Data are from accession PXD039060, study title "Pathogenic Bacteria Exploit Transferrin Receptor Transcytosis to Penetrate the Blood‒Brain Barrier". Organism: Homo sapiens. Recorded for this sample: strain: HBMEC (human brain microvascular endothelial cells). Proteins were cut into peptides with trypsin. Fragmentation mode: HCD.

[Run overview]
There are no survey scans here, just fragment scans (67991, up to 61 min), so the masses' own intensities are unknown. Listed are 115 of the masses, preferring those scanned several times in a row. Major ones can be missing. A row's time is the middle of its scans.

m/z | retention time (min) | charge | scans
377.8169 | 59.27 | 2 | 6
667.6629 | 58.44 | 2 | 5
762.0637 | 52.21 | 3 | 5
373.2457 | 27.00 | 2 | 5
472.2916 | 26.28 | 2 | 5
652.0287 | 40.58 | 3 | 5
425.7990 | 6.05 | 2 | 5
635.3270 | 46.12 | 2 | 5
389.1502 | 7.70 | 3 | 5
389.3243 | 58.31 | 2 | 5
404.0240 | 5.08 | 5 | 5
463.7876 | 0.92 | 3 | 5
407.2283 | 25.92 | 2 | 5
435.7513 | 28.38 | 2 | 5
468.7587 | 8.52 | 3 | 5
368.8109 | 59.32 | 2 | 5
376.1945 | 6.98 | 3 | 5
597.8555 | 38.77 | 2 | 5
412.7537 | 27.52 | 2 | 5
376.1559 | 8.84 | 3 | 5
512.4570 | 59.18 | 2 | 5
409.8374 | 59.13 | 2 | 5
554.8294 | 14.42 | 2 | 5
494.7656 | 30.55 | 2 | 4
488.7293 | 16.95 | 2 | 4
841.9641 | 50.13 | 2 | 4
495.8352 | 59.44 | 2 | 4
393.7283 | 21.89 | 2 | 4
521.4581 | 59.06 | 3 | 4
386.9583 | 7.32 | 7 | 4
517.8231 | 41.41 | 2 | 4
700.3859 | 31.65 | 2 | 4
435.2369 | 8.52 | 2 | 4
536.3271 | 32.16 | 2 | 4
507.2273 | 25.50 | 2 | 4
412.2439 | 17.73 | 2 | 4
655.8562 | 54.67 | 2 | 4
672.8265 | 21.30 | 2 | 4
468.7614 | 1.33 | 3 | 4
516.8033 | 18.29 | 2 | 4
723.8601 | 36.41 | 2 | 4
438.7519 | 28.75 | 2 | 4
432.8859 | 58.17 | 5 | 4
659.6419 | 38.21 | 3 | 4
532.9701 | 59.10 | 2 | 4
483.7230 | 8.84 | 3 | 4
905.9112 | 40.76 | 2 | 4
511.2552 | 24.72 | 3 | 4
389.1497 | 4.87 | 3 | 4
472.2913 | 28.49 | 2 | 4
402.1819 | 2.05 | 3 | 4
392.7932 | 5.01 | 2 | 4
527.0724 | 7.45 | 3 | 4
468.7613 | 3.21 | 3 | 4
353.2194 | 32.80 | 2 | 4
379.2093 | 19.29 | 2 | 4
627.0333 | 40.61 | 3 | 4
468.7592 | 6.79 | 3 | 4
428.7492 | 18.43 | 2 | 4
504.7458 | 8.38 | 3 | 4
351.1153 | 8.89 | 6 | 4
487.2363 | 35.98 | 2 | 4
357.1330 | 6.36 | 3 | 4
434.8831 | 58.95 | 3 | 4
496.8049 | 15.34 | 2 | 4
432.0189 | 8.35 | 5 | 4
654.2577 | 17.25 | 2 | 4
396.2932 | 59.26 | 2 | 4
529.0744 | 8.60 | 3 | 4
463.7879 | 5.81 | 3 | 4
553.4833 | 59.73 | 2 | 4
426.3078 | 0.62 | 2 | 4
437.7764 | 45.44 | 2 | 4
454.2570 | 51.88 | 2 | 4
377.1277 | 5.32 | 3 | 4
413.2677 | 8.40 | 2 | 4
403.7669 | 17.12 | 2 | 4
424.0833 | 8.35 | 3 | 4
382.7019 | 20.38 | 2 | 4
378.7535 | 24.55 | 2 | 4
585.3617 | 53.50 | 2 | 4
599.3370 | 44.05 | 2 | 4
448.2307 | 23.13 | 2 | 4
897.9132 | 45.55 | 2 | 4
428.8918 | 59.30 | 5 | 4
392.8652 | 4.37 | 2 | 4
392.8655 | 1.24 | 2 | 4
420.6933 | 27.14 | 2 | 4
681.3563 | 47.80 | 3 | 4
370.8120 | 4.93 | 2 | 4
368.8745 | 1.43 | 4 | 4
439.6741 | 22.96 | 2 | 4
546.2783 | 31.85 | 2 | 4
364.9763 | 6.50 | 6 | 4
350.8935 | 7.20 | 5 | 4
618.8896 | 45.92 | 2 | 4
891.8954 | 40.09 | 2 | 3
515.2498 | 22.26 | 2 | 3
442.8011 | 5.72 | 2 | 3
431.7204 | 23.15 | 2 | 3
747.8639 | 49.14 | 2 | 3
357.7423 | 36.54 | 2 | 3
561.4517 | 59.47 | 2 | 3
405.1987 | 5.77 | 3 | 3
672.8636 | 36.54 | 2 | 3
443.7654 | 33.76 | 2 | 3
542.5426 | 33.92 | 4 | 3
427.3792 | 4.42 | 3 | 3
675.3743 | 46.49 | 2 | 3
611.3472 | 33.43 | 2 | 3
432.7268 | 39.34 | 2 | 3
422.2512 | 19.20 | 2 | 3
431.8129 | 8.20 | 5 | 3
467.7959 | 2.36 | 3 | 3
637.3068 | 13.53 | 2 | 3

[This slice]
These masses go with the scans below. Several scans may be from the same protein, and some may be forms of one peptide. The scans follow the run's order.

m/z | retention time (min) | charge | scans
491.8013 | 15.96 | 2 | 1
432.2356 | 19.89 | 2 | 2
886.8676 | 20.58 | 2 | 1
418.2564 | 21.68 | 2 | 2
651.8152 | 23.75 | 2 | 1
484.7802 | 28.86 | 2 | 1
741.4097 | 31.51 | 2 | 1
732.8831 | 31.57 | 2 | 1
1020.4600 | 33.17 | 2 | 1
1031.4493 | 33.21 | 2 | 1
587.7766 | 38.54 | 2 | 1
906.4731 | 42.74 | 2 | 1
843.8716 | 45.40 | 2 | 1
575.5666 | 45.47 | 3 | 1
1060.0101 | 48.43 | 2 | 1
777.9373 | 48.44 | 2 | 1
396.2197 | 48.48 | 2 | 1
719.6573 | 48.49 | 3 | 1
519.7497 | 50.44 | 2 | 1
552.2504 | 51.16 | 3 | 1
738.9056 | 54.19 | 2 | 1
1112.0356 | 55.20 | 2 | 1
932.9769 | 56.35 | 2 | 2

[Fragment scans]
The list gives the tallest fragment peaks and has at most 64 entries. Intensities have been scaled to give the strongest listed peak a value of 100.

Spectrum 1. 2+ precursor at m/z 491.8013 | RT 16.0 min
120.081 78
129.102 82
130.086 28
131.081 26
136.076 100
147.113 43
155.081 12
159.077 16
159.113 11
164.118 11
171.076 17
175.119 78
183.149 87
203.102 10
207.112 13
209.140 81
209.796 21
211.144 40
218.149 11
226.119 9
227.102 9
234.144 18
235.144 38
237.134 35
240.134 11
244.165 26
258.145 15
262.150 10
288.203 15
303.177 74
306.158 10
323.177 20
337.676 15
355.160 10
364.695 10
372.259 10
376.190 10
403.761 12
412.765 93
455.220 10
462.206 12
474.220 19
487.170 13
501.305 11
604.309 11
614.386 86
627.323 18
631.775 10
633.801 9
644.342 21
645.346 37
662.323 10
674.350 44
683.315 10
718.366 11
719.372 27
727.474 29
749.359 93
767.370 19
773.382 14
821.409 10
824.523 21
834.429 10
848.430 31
Best match: SAPILEKPK (high, 99%)
Source protein: WAS/WASL-interacting protein family member 2 (WIPF2, Q8TF74)
Annotated peaks: 412.765 y7++; 614.386 y5+; 129.102 y1-H2O+; 147.113 y1+; 727.474 y6+; 130.086 y1-NH3+; 244.165 y2+; 131.081 a2+; 824.523 y7+; 159.077 b2+; 403.761 y7-H2O++; 501.305 y4+; 372.259 y3+

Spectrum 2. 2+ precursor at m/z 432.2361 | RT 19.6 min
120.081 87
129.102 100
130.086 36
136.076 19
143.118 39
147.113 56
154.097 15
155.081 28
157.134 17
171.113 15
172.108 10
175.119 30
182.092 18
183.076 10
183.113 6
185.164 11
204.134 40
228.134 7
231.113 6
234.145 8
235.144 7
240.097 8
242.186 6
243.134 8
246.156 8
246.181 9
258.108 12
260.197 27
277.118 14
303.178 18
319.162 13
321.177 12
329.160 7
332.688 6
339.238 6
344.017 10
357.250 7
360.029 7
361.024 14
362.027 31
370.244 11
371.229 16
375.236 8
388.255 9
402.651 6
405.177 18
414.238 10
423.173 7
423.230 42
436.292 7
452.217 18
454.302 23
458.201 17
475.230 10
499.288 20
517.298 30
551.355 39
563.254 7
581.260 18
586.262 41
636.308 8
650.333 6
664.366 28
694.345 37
Best match: QAFEQIK (high, 99%)
Source protein: Structural maintenance of chromosomes protein 1A (SMC1A, Q14683)
Annotated peaks: 129.102 y1-H2O+; 120.081 immonium F; 147.113 y1+; 423.230 parent-H2O++; 586.262 b5-H2O+; 130.086 y1-NH3+; 517.298 y4+; 664.366 y5+; 260.197 y2+; 499.288 y4-H2O+; 405.177 internal FEQ; 182.092 b2-H2O+; 458.201 b4-H2O+; 371.229 y3-NH3+; 370.244 y3-H2O+; 183.076 b2-NH3+; 172.108 a2+; 388.255 y3+; 329.160 b3-H2O+; 332.688 y5++; 242.186 y2-H2O+

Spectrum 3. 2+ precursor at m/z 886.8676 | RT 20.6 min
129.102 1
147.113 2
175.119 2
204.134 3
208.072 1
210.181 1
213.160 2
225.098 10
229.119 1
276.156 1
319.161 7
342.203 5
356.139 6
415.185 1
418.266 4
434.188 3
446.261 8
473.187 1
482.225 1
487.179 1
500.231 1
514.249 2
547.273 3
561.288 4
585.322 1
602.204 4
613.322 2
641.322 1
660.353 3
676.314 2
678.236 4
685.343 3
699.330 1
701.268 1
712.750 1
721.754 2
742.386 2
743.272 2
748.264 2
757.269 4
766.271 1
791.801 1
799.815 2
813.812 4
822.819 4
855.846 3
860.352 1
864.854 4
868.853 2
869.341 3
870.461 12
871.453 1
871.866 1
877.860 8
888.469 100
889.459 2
Best match: SHMMDVQGSTQDSAIK plus a calcium ion in place of two protons (+37.947 Da), site not determined (fairly high, 90%)
Source protein: Protein disulfide-isomerase A4 (PDIA4, P13667)
Annotated peaks: 225.098 b2+; 877.860 parent-H2O++; 356.139 b3+; 418.266 y4+; 757.269 b14++; 678.236 b12++; 813.812 b15++; 602.204 b5+; 147.113 y1+; 721.754 b13++; 748.264 b14-H2O++; 712.750 b13-H2O++; 129.102 y1-H2O+; 701.268 b6+; 487.179 b4+

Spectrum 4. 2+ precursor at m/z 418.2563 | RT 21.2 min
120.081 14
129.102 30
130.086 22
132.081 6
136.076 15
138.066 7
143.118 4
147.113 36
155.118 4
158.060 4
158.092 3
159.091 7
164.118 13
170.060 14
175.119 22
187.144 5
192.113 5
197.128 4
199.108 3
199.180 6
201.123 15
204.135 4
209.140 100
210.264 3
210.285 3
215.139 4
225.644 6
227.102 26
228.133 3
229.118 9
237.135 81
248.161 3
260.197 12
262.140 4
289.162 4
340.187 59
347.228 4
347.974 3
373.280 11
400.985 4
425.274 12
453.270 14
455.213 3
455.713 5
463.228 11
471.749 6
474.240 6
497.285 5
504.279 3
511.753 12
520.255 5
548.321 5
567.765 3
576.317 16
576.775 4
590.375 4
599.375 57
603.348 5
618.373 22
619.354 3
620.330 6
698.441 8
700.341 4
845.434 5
Best match: HVPELIK (fairly high, 95%)
Source protein: Leucine-rich PPR motif-containing protein, mitochondrial (LRPPRC, P42704)
Annotated peaks: 209.140 a2+; 237.135 b2+; 340.187 internal PEL; 599.375 y5+; 147.113 y1+; 129.102 y1-H2O+; 227.102 internal PE; 130.086 y1-NH3+; 576.317 b5+; 453.270 internal PELI; 260.197 y2+; 463.228 b4+; 373.280 y3+; 698.441 y6+; 548.321 a5+; 197.128 internal VP; 199.108 internal PE-CO

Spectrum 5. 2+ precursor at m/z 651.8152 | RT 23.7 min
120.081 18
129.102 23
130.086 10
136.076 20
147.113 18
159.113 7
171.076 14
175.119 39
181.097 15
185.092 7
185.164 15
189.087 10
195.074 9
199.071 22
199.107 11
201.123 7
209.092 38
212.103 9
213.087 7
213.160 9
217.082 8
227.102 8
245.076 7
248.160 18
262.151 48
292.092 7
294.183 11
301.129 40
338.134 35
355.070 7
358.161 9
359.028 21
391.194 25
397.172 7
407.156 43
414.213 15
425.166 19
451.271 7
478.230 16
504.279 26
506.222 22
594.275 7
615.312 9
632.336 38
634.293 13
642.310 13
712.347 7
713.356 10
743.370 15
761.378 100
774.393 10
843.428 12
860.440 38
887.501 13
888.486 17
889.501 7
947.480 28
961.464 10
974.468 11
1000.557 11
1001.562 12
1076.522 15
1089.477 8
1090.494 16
Best match: EPESVEQLESR (high, 99%)
Source protein: Sorting nexin-8 (SNX8, Q9Y5X2)
Annotated peaks: 761.378 y6+; 262.151 y2+; 175.119 y1+; 632.336 y5+; 209.092 b2-H2O+; 860.440 y7+; 338.134 b3-H2O+; 947.480 y8+; 504.279 y4+; 391.194 y3+; 199.071 internal ES-H2O; 425.166 b4-H2O+; 1076.522 y9+; 743.370 y6-H2O+; 843.428 y7-NH3+; 199.107 a2+; 189.087 internal ES-CO; 615.312 y5-NH3+; 217.082 internal ES; 227.102 b2+

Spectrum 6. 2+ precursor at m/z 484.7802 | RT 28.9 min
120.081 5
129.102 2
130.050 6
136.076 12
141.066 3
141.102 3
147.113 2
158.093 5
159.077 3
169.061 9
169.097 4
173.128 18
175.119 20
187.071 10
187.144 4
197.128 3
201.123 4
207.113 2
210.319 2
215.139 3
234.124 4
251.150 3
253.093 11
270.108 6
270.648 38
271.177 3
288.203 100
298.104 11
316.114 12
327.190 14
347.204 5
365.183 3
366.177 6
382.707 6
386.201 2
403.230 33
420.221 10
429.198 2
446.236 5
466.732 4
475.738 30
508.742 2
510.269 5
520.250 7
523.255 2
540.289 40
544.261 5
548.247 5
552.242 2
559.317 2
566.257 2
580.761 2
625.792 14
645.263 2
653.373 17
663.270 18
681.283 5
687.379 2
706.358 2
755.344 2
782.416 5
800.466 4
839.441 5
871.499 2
Best match: PALQIPSSR (fairly high, 85%)
Source protein: WAS/WASL-interacting protein family member 2 (WIPF2, Q8TF74)
Annotated peaks: 175.119 y1+; 446.236 y4+; 158.093 y1-NH3+; 169.097 b2+; 800.466 y7+; 141.102 a2+; 559.317 y5+; 871.499 y8+; 687.379 y6+

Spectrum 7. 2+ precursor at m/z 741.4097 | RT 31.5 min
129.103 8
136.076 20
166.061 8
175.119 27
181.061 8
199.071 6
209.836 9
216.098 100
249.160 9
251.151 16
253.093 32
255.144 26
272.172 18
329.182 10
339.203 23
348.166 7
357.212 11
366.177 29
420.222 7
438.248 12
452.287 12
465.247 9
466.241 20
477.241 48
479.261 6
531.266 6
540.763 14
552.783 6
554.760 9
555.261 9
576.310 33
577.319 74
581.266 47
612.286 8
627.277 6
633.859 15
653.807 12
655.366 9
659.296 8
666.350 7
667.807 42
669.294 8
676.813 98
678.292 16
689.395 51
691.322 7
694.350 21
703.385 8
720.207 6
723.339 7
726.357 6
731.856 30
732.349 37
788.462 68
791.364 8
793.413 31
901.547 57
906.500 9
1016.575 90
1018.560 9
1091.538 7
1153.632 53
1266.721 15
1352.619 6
Best match: SQIHDIVLVGGSTR (high, 99%)
Source protein: Heat shock cognate 71 kDa protein (HSPA8, P11142)
Annotated peaks: 216.098 b2+; 1016.575 y10+; 577.319 y11++; 788.462 y8+; 901.547 y9+; 1153.632 y11+; 689.395 y7+; 477.241 y5+; 581.266 b5+; 576.310 y6+; 253.093 internal HD; 793.413 b7+; 366.177 internal IHD; 175.119 y1+; 694.350 b6+; 466.241 b4+; 251.151 internal IH; 633.859 y12++; 1266.721 y12+; 438.248 a4+; 329.182 b3+; 465.247 internal HDIV; 906.500 b8+; 420.222 y4+; 479.261 internal IHDI; 199.071 b2-NH3+

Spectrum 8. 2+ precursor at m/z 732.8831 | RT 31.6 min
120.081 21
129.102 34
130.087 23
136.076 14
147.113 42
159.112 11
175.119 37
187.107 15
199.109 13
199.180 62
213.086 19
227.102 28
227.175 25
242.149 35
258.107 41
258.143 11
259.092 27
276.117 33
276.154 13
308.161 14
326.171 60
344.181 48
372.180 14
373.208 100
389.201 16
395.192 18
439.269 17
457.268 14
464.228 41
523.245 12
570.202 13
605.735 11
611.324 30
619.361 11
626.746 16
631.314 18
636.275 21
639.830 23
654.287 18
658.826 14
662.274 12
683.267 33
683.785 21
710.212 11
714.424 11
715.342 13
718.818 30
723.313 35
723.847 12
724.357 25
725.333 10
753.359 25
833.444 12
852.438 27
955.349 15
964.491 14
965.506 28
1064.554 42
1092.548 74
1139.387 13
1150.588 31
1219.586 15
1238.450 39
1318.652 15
Best match: no peptide assigned

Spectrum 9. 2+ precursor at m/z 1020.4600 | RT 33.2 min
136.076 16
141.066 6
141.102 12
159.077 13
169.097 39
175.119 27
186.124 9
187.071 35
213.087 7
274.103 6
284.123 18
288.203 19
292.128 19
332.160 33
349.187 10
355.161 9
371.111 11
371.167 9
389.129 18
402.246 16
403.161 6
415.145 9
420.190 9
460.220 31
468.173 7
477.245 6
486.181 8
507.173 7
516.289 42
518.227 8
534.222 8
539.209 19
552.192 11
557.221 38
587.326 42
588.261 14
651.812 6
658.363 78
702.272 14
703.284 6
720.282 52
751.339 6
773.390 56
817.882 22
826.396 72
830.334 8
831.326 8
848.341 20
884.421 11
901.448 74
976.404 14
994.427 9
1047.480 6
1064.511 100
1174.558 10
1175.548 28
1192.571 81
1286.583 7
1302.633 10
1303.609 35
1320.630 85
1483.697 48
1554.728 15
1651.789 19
Best match: GESDPAYQQYQDAANNLR (high, 99%)
Source protein: Protein disulfide-isomerase A4 (PDIA4, P13667)
Annotated peaks: 1064.511 y9+; 1320.630 y11+; 1192.571 y10+; 658.363 y6+; 901.448 y8+; 826.396 y14++; 773.390 y7+; 720.282 b7+; 1483.697 y12+; 516.289 y4+; 587.326 y5+; 169.097 internal PA; 557.221 b6+; 1303.609 y11-NH3+; 187.071 b2+; 332.160 internal PAY; 460.220 internal PAYQ; 1175.548 y10-NH3+; 175.119 y1+; 817.882 y14-NH3++; 848.341 b8+; 292.128 internal YQ; 1651.789 y14+; 539.209 b6-H2O+; 288.203 y2+; 284.123 internal DPA; 389.129 b4+; 402.246 y3+; 136.076 immonium Y; 1554.728 y13+; 702.272 b7-H2O+; 976.404 b9+; 159.077 a2+; 141.102 internal PA-CO; 884.421 y8-NH3+; 1174.558 y10-H2O+; 420.190 internal YQQ; 371.167 internal AANN; 830.334 b8-H2O+; 486.181 b5+; 468.173 b5-H2O+; 213.087 internal DP; 751.339 internal PAYQQY; 274.103 b3+; 1047.480 y9-NH3+; 651.812 y11-H2O++

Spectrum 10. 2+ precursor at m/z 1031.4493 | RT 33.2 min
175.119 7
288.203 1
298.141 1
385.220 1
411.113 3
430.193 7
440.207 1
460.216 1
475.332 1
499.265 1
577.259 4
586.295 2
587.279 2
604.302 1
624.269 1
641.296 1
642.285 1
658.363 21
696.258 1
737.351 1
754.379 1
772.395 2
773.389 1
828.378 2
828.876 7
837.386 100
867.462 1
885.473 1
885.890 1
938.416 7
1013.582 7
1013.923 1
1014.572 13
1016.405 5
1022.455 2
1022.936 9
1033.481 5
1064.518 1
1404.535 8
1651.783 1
Best match: GESDPAYQQYQDAANNLR + a sodium ion in place of a proton (+21.982 Da) (site open) (low, 40%)
Source protein: Protein disulfide-isomerase A4 (PDIA4, P13667), if the peptide is right
Annotated peaks: 658.363 y6+; 1022.936 parent-NH3++; 1404.535 b12+; 175.119 y1+; 938.416 y16++; 411.113 b4+; 288.203 y2+; 773.389 y7+; 385.220 y3-NH3+; 460.216 internal PAYQ; 1651.783 y14+; 885.890 y15-H2O++; 1064.518 y9+; 499.265 y4-NH3+

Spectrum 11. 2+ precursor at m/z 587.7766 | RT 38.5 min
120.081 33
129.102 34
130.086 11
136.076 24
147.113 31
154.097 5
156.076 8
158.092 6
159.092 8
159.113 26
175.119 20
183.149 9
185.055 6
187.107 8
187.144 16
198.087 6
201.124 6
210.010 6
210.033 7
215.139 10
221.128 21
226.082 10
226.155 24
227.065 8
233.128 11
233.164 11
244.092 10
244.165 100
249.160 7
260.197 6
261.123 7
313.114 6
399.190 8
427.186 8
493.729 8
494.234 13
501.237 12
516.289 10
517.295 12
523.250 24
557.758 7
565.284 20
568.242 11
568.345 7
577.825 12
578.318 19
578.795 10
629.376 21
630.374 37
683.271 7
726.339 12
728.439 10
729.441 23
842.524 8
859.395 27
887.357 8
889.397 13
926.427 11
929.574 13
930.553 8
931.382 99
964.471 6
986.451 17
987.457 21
Best match: TFDSIVMDPK and a sodium ion in place of a proton (+21.982 Da), position not fixed by the fragments (low, 40%)
Source protein: Protein disulfide-isomerase A4 (PDIA4, P13667), if the peptide is right
Annotated peaks: 244.165 y2+; 931.382 b8+; 129.102 y1-H2O+; 120.081 immonium F; 147.113 y1+; 226.155 y2-H2O+; 221.128 a2+; 130.086 y1-NH3+; 926.427 y8+

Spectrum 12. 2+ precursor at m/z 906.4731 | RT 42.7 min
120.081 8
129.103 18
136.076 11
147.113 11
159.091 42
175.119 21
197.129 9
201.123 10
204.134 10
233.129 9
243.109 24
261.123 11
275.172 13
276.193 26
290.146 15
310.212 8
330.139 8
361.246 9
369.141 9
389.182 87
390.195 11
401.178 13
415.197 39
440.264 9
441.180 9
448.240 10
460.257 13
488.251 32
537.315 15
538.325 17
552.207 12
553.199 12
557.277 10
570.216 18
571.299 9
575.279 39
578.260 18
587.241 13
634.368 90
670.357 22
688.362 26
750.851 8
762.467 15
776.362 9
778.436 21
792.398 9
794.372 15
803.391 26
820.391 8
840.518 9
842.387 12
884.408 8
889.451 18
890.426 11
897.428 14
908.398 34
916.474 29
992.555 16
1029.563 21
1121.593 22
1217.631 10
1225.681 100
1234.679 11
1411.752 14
Best match: DLWYLETEKPPPPAR (high, 99%)
Source protein: Host cell factor 1 (HCFC1, P51610)
Annotated peaks: 634.368 y6+; 159.091 immonium W; 415.197 b3+; 1121.593 y10+; 175.119 y1+; 578.260 b4+; 992.555 y9+; 537.315 y5+; 762.467 y7+; 460.257 internal PPPPA; 1234.679 y11+; 136.076 immonium Y; 201.123 a2+; 440.264 y4+; 792.398 a6+; 820.391 b6+

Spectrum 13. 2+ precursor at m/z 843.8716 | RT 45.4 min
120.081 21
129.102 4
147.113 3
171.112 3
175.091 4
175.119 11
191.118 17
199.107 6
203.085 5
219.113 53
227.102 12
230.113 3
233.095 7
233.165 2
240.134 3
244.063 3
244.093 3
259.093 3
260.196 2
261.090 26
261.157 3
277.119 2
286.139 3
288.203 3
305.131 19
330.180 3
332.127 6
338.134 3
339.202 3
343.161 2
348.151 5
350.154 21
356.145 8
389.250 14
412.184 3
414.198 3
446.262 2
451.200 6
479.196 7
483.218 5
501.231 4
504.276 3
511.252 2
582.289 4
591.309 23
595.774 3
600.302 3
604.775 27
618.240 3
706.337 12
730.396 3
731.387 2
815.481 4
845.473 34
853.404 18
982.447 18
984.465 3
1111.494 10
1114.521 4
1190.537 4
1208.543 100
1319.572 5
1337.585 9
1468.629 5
Best match: FAMEPEEFDSDTLR (high, 99%)
Source protein: Protein disulfide-isomerase A4 (PDIA4, P13667)
Annotated peaks: 1208.543 y10+; 219.113 b2+; 604.775 y10++; 261.090 internal ME; 591.309 y5+; 120.081 immonium F; 350.154 b3+; 853.404 y7+; 982.447 y8+; 191.118 a2+; 389.250 y3+; 706.337 y6+; 227.102 internal EP; 175.119 y1+; 1111.494 y9+; 1337.585 y11+; 356.145 internal EPE; 233.095 internal ME-CO; 479.196 b4+; 451.200 a4+; 332.127 internal AME; 199.107 internal EP-CO; 203.085 internal AM; 483.218 y8-NH3++; 1468.629 y12+; 1319.572 y11-H2O+; 175.091 internal AM-CO; 1190.537 y10-H2O+; 595.774 y10-H2O++; 338.134 internal EPE-H2O; 288.203 y2+; 618.240 internal PEEFD; 504.276 y4+; 259.093 internal EE; 277.119 internal EF

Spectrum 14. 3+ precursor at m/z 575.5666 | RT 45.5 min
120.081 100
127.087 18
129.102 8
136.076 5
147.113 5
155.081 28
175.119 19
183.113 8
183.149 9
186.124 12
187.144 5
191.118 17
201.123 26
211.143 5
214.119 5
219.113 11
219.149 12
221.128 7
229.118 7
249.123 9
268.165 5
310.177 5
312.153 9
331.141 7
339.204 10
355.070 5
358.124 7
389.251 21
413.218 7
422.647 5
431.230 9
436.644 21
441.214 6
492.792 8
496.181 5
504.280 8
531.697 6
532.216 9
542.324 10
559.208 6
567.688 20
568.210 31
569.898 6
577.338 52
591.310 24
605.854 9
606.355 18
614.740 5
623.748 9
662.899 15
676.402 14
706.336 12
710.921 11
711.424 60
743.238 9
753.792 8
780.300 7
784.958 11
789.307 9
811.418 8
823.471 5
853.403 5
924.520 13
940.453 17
Compared with scan 13, this peptide measures about 37.95 Da heavier. The peaks in common include scan 13's b2+, y1+, y3+, y4+, y5+, y6+ and y7+. Shifted by that mass, divided by the ion's charge: scan 13's y10++ to 623.748.
Best match: FAMEPEEFDSDTLR with a calcium ion in place of two protons (+37.947 Da) (unlocalised) (fairly high, 90%)
Source protein: Protein disulfide-isomerase A4 (PDIA4, P13667)
Annotated peaks: 120.081 immonium F; 591.310 y5+; 389.251 y3+; 175.119 y1+; 191.118 a2+; 186.124 y3-H2O++; 706.336 y6+; 219.113 b2+; 743.238 b6+; 623.748 y10++; 789.307 y13++; 504.280 y4+; 753.792 y12++; 780.300 y13-H2O++; 614.740 y10-H2O++; 853.403 y7+

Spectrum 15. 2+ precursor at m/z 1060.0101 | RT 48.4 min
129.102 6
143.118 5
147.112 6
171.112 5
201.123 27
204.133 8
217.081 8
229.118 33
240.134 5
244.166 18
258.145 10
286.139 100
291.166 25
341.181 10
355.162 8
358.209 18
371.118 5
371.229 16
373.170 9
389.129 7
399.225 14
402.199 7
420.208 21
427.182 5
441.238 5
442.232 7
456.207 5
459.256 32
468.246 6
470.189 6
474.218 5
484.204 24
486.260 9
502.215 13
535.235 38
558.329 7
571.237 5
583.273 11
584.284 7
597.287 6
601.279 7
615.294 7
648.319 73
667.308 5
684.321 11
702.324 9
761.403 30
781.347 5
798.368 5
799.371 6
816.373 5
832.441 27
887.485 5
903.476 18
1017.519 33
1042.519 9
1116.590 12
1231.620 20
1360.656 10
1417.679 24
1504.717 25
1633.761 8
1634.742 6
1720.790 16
Best match: DLGLSESGEDVNAAILDESGK (high, 99%)
Source protein: Protein disulfide-isomerase A4 (PDIA4, P13667)
Annotated peaks: 286.139 b3+; 648.319 y6+; 535.235 y5+; 1017.519 y10+; 229.118 b2+; 761.403 y7+; 832.441 y8+; 201.123 a2+; 1504.717 y15+; 291.166 y3+; 1417.679 y14+; 420.208 y4+; 1231.620 y12+; 903.476 y9+; 1720.790 y17+; 371.229 a4+; 399.225 b4+; 1116.590 y11+; 684.321 b7-H2O+; 1360.656 y13+; 258.145 a3+; 702.324 b7+; 486.260 b5+; 204.133 y2+; 217.081 internal SE; 1633.761 y16+; 389.129 internal SGED; 402.199 y4-H2O+; 615.294 b6+; 597.287 b6-H2O+; 147.112 y1+; 468.246 b5-H2O+; 129.102 y1-H2O+; 171.112 internal LG; 143.118 internal LG-CO

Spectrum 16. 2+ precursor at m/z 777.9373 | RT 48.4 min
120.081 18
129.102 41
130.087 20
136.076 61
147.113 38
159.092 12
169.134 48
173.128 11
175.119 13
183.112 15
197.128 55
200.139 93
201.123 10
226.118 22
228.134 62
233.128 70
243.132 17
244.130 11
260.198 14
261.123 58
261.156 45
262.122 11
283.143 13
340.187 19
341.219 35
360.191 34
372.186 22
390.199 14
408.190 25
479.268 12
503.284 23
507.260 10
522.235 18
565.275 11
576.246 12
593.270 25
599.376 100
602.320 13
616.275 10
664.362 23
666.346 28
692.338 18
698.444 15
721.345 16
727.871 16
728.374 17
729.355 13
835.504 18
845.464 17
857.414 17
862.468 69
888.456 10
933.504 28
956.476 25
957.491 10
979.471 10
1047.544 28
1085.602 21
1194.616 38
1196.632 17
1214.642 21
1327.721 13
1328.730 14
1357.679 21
Relative to scan 4, the neutral mass is about 719.36 Da heavier. The peaks in common include scan 4's y1+, y2+, y5+ and y6+. Shifted by that mass: scan 4's b2+ to 956.476 (b8+ here).
Best match: NLLESYHVPELIK (fairly high, 90%)
Source protein: Leucine-rich PPR motif-containing protein, mitochondrial (LRPPRC, P42704)
Annotated peaks: 599.376 y5+; 200.139 a2+; 228.134 b2+; 136.076 immonium Y; 129.102 y1-H2O+; 147.113 y1+; 341.219 b3+; 956.476 b8+; 664.362 y11++; 1085.602 y9+; 1214.642 y10+; 130.087 y1-NH3+; 340.187 internal PEL; 835.504 y7+; 857.414 b7+; 1196.632 y10-H2O+; 698.444 y6+; 260.198 y2+; 1328.730 y11+ isotope; 1327.721 y11+

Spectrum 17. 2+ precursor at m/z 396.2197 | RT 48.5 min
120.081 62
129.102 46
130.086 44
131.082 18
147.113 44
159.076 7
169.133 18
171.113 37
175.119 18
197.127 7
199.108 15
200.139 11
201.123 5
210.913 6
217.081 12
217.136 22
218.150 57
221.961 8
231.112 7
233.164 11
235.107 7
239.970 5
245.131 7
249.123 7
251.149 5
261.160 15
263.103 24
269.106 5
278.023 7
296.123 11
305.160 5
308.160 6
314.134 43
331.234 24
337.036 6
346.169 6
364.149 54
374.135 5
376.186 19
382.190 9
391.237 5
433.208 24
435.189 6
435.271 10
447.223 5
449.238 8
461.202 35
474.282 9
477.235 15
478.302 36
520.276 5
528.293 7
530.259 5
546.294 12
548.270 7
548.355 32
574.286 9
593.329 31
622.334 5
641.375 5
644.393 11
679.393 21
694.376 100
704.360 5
Best match: PTDFLAK (high, 99%)
Source protein: Leucine-rich PPR motif-containing protein, mitochondrial (LRPPRC, P42704)
Annotated peaks: 694.376 y6+; 120.081 immonium F; 218.150 y2+; 364.149 internal TDF; 129.102 y1-H2O+; 147.113 y1+; 130.086 y1-NH3+; 314.134 b3+; 171.113 a2+; 478.302 y4+; 461.202 b4+; 593.329 y5+; 263.103 internal DF; 331.234 y3+; 433.208 a4+; 376.186 internal DFL; 261.160 internal FL; 199.108 b2+; 477.235 internal TDFL; 217.081 internal TD; 546.294 a5+; 296.123 b3-H2O+; 233.164 internal FL-CO; 200.139 y2-H2O+; 574.286 b5+; 235.107 internal DF-CO; 447.223 internal DFLA; 201.123 y2-NH3+

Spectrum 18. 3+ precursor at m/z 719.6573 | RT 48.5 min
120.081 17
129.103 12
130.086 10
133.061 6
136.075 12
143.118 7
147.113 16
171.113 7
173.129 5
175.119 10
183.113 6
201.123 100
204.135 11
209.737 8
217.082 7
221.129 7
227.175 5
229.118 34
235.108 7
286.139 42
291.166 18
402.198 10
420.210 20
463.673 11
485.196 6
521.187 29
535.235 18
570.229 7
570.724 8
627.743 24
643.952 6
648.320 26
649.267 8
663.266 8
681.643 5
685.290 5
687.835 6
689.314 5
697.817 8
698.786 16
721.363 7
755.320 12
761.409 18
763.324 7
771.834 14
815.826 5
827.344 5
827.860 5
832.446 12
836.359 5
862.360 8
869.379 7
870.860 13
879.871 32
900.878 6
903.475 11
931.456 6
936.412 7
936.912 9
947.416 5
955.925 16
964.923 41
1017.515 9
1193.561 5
Compared with scan 15, this peptide measures about 37.94 Da heavier. The peaks in common include that scan's y3+, y4+, y5+, y6+, y7+, y8+, y9+ and y10+.
Best match: DLGLSESGEDVNAAILDESGK, carrying a calcium ion in place of two protons (+37.947 Da) at an undetermined site (fairly high, 90%)
Source protein: Protein disulfide-isomerase A4 (PDIA4, P13667)
Annotated peaks: 201.123 a2+; 286.139 b3+; 964.923 y19++; 229.118 b2+; 879.871 y17++; 648.320 y6+; 420.210 y4+; 535.235 y5+; 761.409 y7+; 291.166 y3+; 955.925 y19-H2O++; 147.113 y1+; 771.834 y15++; 870.860 y17-H2O++; 129.103 y1-H2O+; 832.446 y8+; 903.475 y9+; 204.135 y2+; 130.086 y1-NH3+; 402.198 y4-H2O+; 936.912 y18++ isotope; 1017.515 y10+; 171.113 internal LG; 143.118 internal LG-CO; 763.324 y15-NH3++; 936.412 y18++; 217.082 internal SE; 836.359 y16++; 227.175 internal IL; 827.344 y16-H2O++

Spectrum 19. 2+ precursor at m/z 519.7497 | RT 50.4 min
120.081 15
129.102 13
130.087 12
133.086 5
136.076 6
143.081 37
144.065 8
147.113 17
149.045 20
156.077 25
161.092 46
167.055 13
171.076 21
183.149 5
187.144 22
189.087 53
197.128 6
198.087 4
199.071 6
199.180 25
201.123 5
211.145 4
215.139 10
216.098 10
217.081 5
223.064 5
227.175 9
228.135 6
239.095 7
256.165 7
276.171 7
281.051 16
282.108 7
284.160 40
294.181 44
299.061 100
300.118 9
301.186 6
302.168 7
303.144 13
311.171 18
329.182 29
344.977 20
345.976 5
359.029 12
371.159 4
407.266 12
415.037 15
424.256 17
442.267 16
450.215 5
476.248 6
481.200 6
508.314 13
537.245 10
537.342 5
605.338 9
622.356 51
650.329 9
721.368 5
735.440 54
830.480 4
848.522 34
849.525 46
Best match: DTTALSFFH (fairly high, 90%)
Source protein: Leucine-rich PPR motif-containing protein, mitochondrial (LRPPRC, P42704)
Annotated peaks: 189.087 a2+; 156.077 y1+; 120.081 immonium F; 303.144 y2+; 537.245 y4+; 650.329 y5+; 300.118 b3-H2O+; 199.071 b2-H2O+; 721.368 y6+; 450.215 y3+; 217.081 b2+; 371.159 b4-H2O+

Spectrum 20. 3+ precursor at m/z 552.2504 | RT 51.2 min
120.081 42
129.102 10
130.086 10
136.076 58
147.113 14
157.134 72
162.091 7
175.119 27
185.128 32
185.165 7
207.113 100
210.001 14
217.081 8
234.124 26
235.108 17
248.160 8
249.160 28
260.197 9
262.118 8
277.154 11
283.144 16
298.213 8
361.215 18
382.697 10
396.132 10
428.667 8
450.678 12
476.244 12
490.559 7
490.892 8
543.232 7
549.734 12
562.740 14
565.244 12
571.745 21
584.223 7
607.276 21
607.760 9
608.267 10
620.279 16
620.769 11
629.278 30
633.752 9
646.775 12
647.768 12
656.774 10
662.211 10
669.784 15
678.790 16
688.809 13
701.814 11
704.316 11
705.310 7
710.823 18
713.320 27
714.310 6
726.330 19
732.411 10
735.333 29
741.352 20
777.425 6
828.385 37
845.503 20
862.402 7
Best match: SFYPEEVSSMVLTK and a calcium ion in place of two protons (+37.947 Da), position not fixed by the fragments (very low, 30%)
Source protein: Heat shock cognate 71 kDa protein (HSPA8, P11142), if the peptide is right
Annotated peaks: 207.113 a2+; 136.076 immonium Y; 120.081 immonium F; 629.278 y11++; 710.823 y12++; 235.108 b2+; 620.279 y11-H2O++; 147.113 y1+; 620.769 y11-NH3++; 701.814 y12-H2O++; 129.102 y1-H2O+; 130.086 y1-NH3+; 248.160 y2+

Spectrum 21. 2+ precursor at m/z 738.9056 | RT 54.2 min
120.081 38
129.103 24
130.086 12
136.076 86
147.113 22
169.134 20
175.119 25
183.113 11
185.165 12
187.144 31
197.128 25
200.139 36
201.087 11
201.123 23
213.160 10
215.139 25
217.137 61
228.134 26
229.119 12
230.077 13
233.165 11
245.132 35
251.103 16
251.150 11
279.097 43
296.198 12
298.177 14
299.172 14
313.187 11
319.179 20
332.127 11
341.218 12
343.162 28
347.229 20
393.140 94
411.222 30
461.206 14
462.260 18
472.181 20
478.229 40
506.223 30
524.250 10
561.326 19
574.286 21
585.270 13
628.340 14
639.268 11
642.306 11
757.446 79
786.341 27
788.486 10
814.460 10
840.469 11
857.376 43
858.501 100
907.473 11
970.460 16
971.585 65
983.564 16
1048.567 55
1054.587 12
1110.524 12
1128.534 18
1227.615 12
Best match: YDNLITPVVDSLK (high, 99%)
Source protein: THO complex subunit 2 (THOC2, Q8NI27)
Annotated peaks: 858.501 y8+; 393.140 b3+; 136.076 immonium Y; 757.446 y7+; 971.585 y9+; 279.097 b2+; 478.229 a4+; 411.222 internal PVVD; 506.223 b4+; 343.162 internal DNL; 129.103 y1-H2O+; 147.113 y1+; 347.229 y3+; 561.326 y5+; 462.260 y4+; 251.103 a2+; 298.177 internal TPV; 296.198 internal PVV; 341.218 internal NLI; 130.086 y1-NH3+; 840.469 y8-H2O+

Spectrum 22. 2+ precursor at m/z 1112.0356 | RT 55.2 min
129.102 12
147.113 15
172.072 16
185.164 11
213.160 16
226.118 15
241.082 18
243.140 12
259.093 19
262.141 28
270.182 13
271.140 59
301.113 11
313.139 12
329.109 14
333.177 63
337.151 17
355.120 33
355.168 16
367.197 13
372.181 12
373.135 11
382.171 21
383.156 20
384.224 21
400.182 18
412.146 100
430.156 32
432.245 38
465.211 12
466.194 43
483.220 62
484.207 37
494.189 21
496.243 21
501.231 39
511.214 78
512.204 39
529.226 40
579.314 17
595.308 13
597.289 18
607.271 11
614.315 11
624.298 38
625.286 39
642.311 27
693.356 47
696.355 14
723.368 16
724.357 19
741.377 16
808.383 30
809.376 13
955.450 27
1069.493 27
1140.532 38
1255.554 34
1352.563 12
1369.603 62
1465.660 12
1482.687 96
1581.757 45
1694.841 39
Best match: EENGVLVLNDANFDNFVADK (high, 99%)
Source protein: Protein disulfide-isomerase A4 (PDIA4, P13667)
Annotated peaks: 412.146 b4-H2O+; 1482.687 y13+; 511.214 b5-H2O+; 333.177 y3+; 1369.603 y12+; 271.140 internal NGV; 693.356 y6+; 1581.757 y14+; 529.226 b5+; 625.286 b6-NH3+; 501.231 a5+; 1694.841 y15+; 1140.532 y10+; 432.245 y4+; 624.298 b6-H2O+; 1255.554 y11+; 430.156 b4+; 808.383 y7+; 262.141 y2+; 955.450 y8+; 1069.493 y9+; 642.311 b6+; 384.224 internal NGVL; 259.093 b2+; 724.357 b7-NH3+; 400.182 internal ENGV; 241.082 b2-H2O+; 579.314 y5+; 741.377 b7+; 213.160 internal VL; 172.072 internal NG; 723.368 b7-H2O+; 147.113 y1+; 270.182 internal GVL; 1352.563 y12-NH3+; 1465.660 y13-NH3+; 129.102 y1-H2O+; 185.164 internal VL-CO; 614.315 a6+; 301.113 internal ENG; 373.135 b3+

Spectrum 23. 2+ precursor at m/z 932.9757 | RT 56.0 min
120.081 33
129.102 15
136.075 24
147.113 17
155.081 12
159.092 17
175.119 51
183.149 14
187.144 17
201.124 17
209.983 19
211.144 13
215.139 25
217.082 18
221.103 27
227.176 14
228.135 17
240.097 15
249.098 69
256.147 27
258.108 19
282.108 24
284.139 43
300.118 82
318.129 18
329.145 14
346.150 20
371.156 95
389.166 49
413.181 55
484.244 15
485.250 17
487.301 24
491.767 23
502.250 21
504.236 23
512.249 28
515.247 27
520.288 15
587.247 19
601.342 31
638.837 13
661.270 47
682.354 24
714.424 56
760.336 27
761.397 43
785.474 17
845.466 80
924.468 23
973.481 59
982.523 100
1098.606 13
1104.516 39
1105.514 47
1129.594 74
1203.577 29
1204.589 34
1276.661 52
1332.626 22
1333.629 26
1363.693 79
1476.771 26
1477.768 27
Compared with scan 19, the neutral mass is about 826.45 Da heavier. Recurring here: that scan's b2+. Shifted by that mass: that scan's y1+ to 982.523 (y9+ here), y2+ to 1129.594 (y10+ here), y3+ to 1276.661 (y11+ here), y4+ to 1363.693 (y12+ here), y5+ to 1476.771 (y13+ here).
Best match: DTTALSFFHMLNGAALR (high, 99%)
Source protein: Leucine-rich PPR motif-containing protein, mitochondrial (LRPPRC, P42704)
Annotated peaks: 982.523 y9+; 371.156 b4-H2O+; 300.118 b3-H2O+; 845.466 y8+; 1363.693 y12+; 1129.594 y10+; 714.424 y7+; 1276.661 y11+; 175.119 y1+; 389.166 b4+; 120.081 immonium F; 601.342 y6+; 1477.768 y13+ isotope; 1476.771 y13+; 682.354 y12++; 487.301 y5+; 491.767 y9++; 502.250 b5+; 318.129 b3+; 217.082 b2+; 201.124 internal LS; 228.135 internal LN; 484.244 b5-H2O+; 638.837 y11++

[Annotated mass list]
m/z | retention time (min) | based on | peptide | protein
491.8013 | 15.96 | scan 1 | SAPILEKPK | WIPF2
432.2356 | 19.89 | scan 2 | QAFEQIK | SMC1A
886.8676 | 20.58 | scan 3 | SHMMDVQGSTQDSAIK and a calcium ion in place of two protons (+37.947 Da), position not fixed by the fragments | PDIA4
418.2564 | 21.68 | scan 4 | HVPELIK | LRPPRC
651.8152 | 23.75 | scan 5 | EPESVEQLESR | SNX8
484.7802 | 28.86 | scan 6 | PALQIPSSR | WIPF2
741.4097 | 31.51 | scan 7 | SQIHDIVLVGGSTR | HSPA8
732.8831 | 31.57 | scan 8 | unknown | -
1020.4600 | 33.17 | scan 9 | GESDPAYQQYQDAANNLR | PDIA4
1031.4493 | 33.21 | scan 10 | GESDPAYQQYQDAANNLR plus a sodium ion in place of a proton (+21.982 Da), site not determined (only a guess) | PDIA4, if the peptide is right
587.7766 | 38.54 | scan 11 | TFDSIVMDPK + a sodium ion in place of a proton (+21.982 Da) (site open) (only a guess) | PDIA4, if the peptide is right
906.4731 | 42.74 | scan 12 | DLWYLETEKPPPPAR | HCFC1
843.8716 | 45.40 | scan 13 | FAMEPEEFDSDTLR | PDIA4
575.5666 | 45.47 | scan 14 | FAMEPEEFDSDTLR with a calcium ion in place of two protons (+37.947 Da); the site is not settled | PDIA4
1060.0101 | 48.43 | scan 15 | DLGLSESGEDVNAAILDESGK | PDIA4
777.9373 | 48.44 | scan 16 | NLLESYHVPELIK | LRPPRC
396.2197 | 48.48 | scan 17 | PTDFLAK | LRPPRC
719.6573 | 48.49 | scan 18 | DLGLSESGEDVNAAILDESGK with a calcium ion in place of two protons (+37.947 Da) (unlocalised) | PDIA4
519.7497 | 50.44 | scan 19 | DTTALSFFH | LRPPRC
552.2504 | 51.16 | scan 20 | SFYPEEVSSMVLTK with a calcium ion in place of two protons (+37.947 Da); the site is not settled (only a guess) | HSPA8, if the peptide is right
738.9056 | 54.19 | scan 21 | YDNLITPVVDSLK | THOC2
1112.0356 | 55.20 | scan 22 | EENGVLVLNDANFDNFVADK | PDIA4
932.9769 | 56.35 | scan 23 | DTTALSFFHMLNGAALR | LRPPRC

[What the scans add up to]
- Scans 1 and 6: 2 peptides of WAS/WASL-interacting protein family member 2 (WIPF2, Q8TF74). These scans cover residues 60-68 and 111-119 of its 440 residues.
- Scans 3, 9, 13, 14, 15, 18 and 22: 5 peptides of Protein disulfide-isomerase A4 (PDIA4, P13667). These scans cover residues 60-79, 314-331, 371-386, 464-484 and 486-499 of its 645 residues. Scans 10 and 11 may belong here too.
- Scans 4, 16, 17, 19 and 23: 5 peptides of Leucine-rich PPR motif-containing protein, mitochondrial (LRPPRC, P42704). These scans cover residues 181-187, 628-640 and 783-799 of its 1394 residues.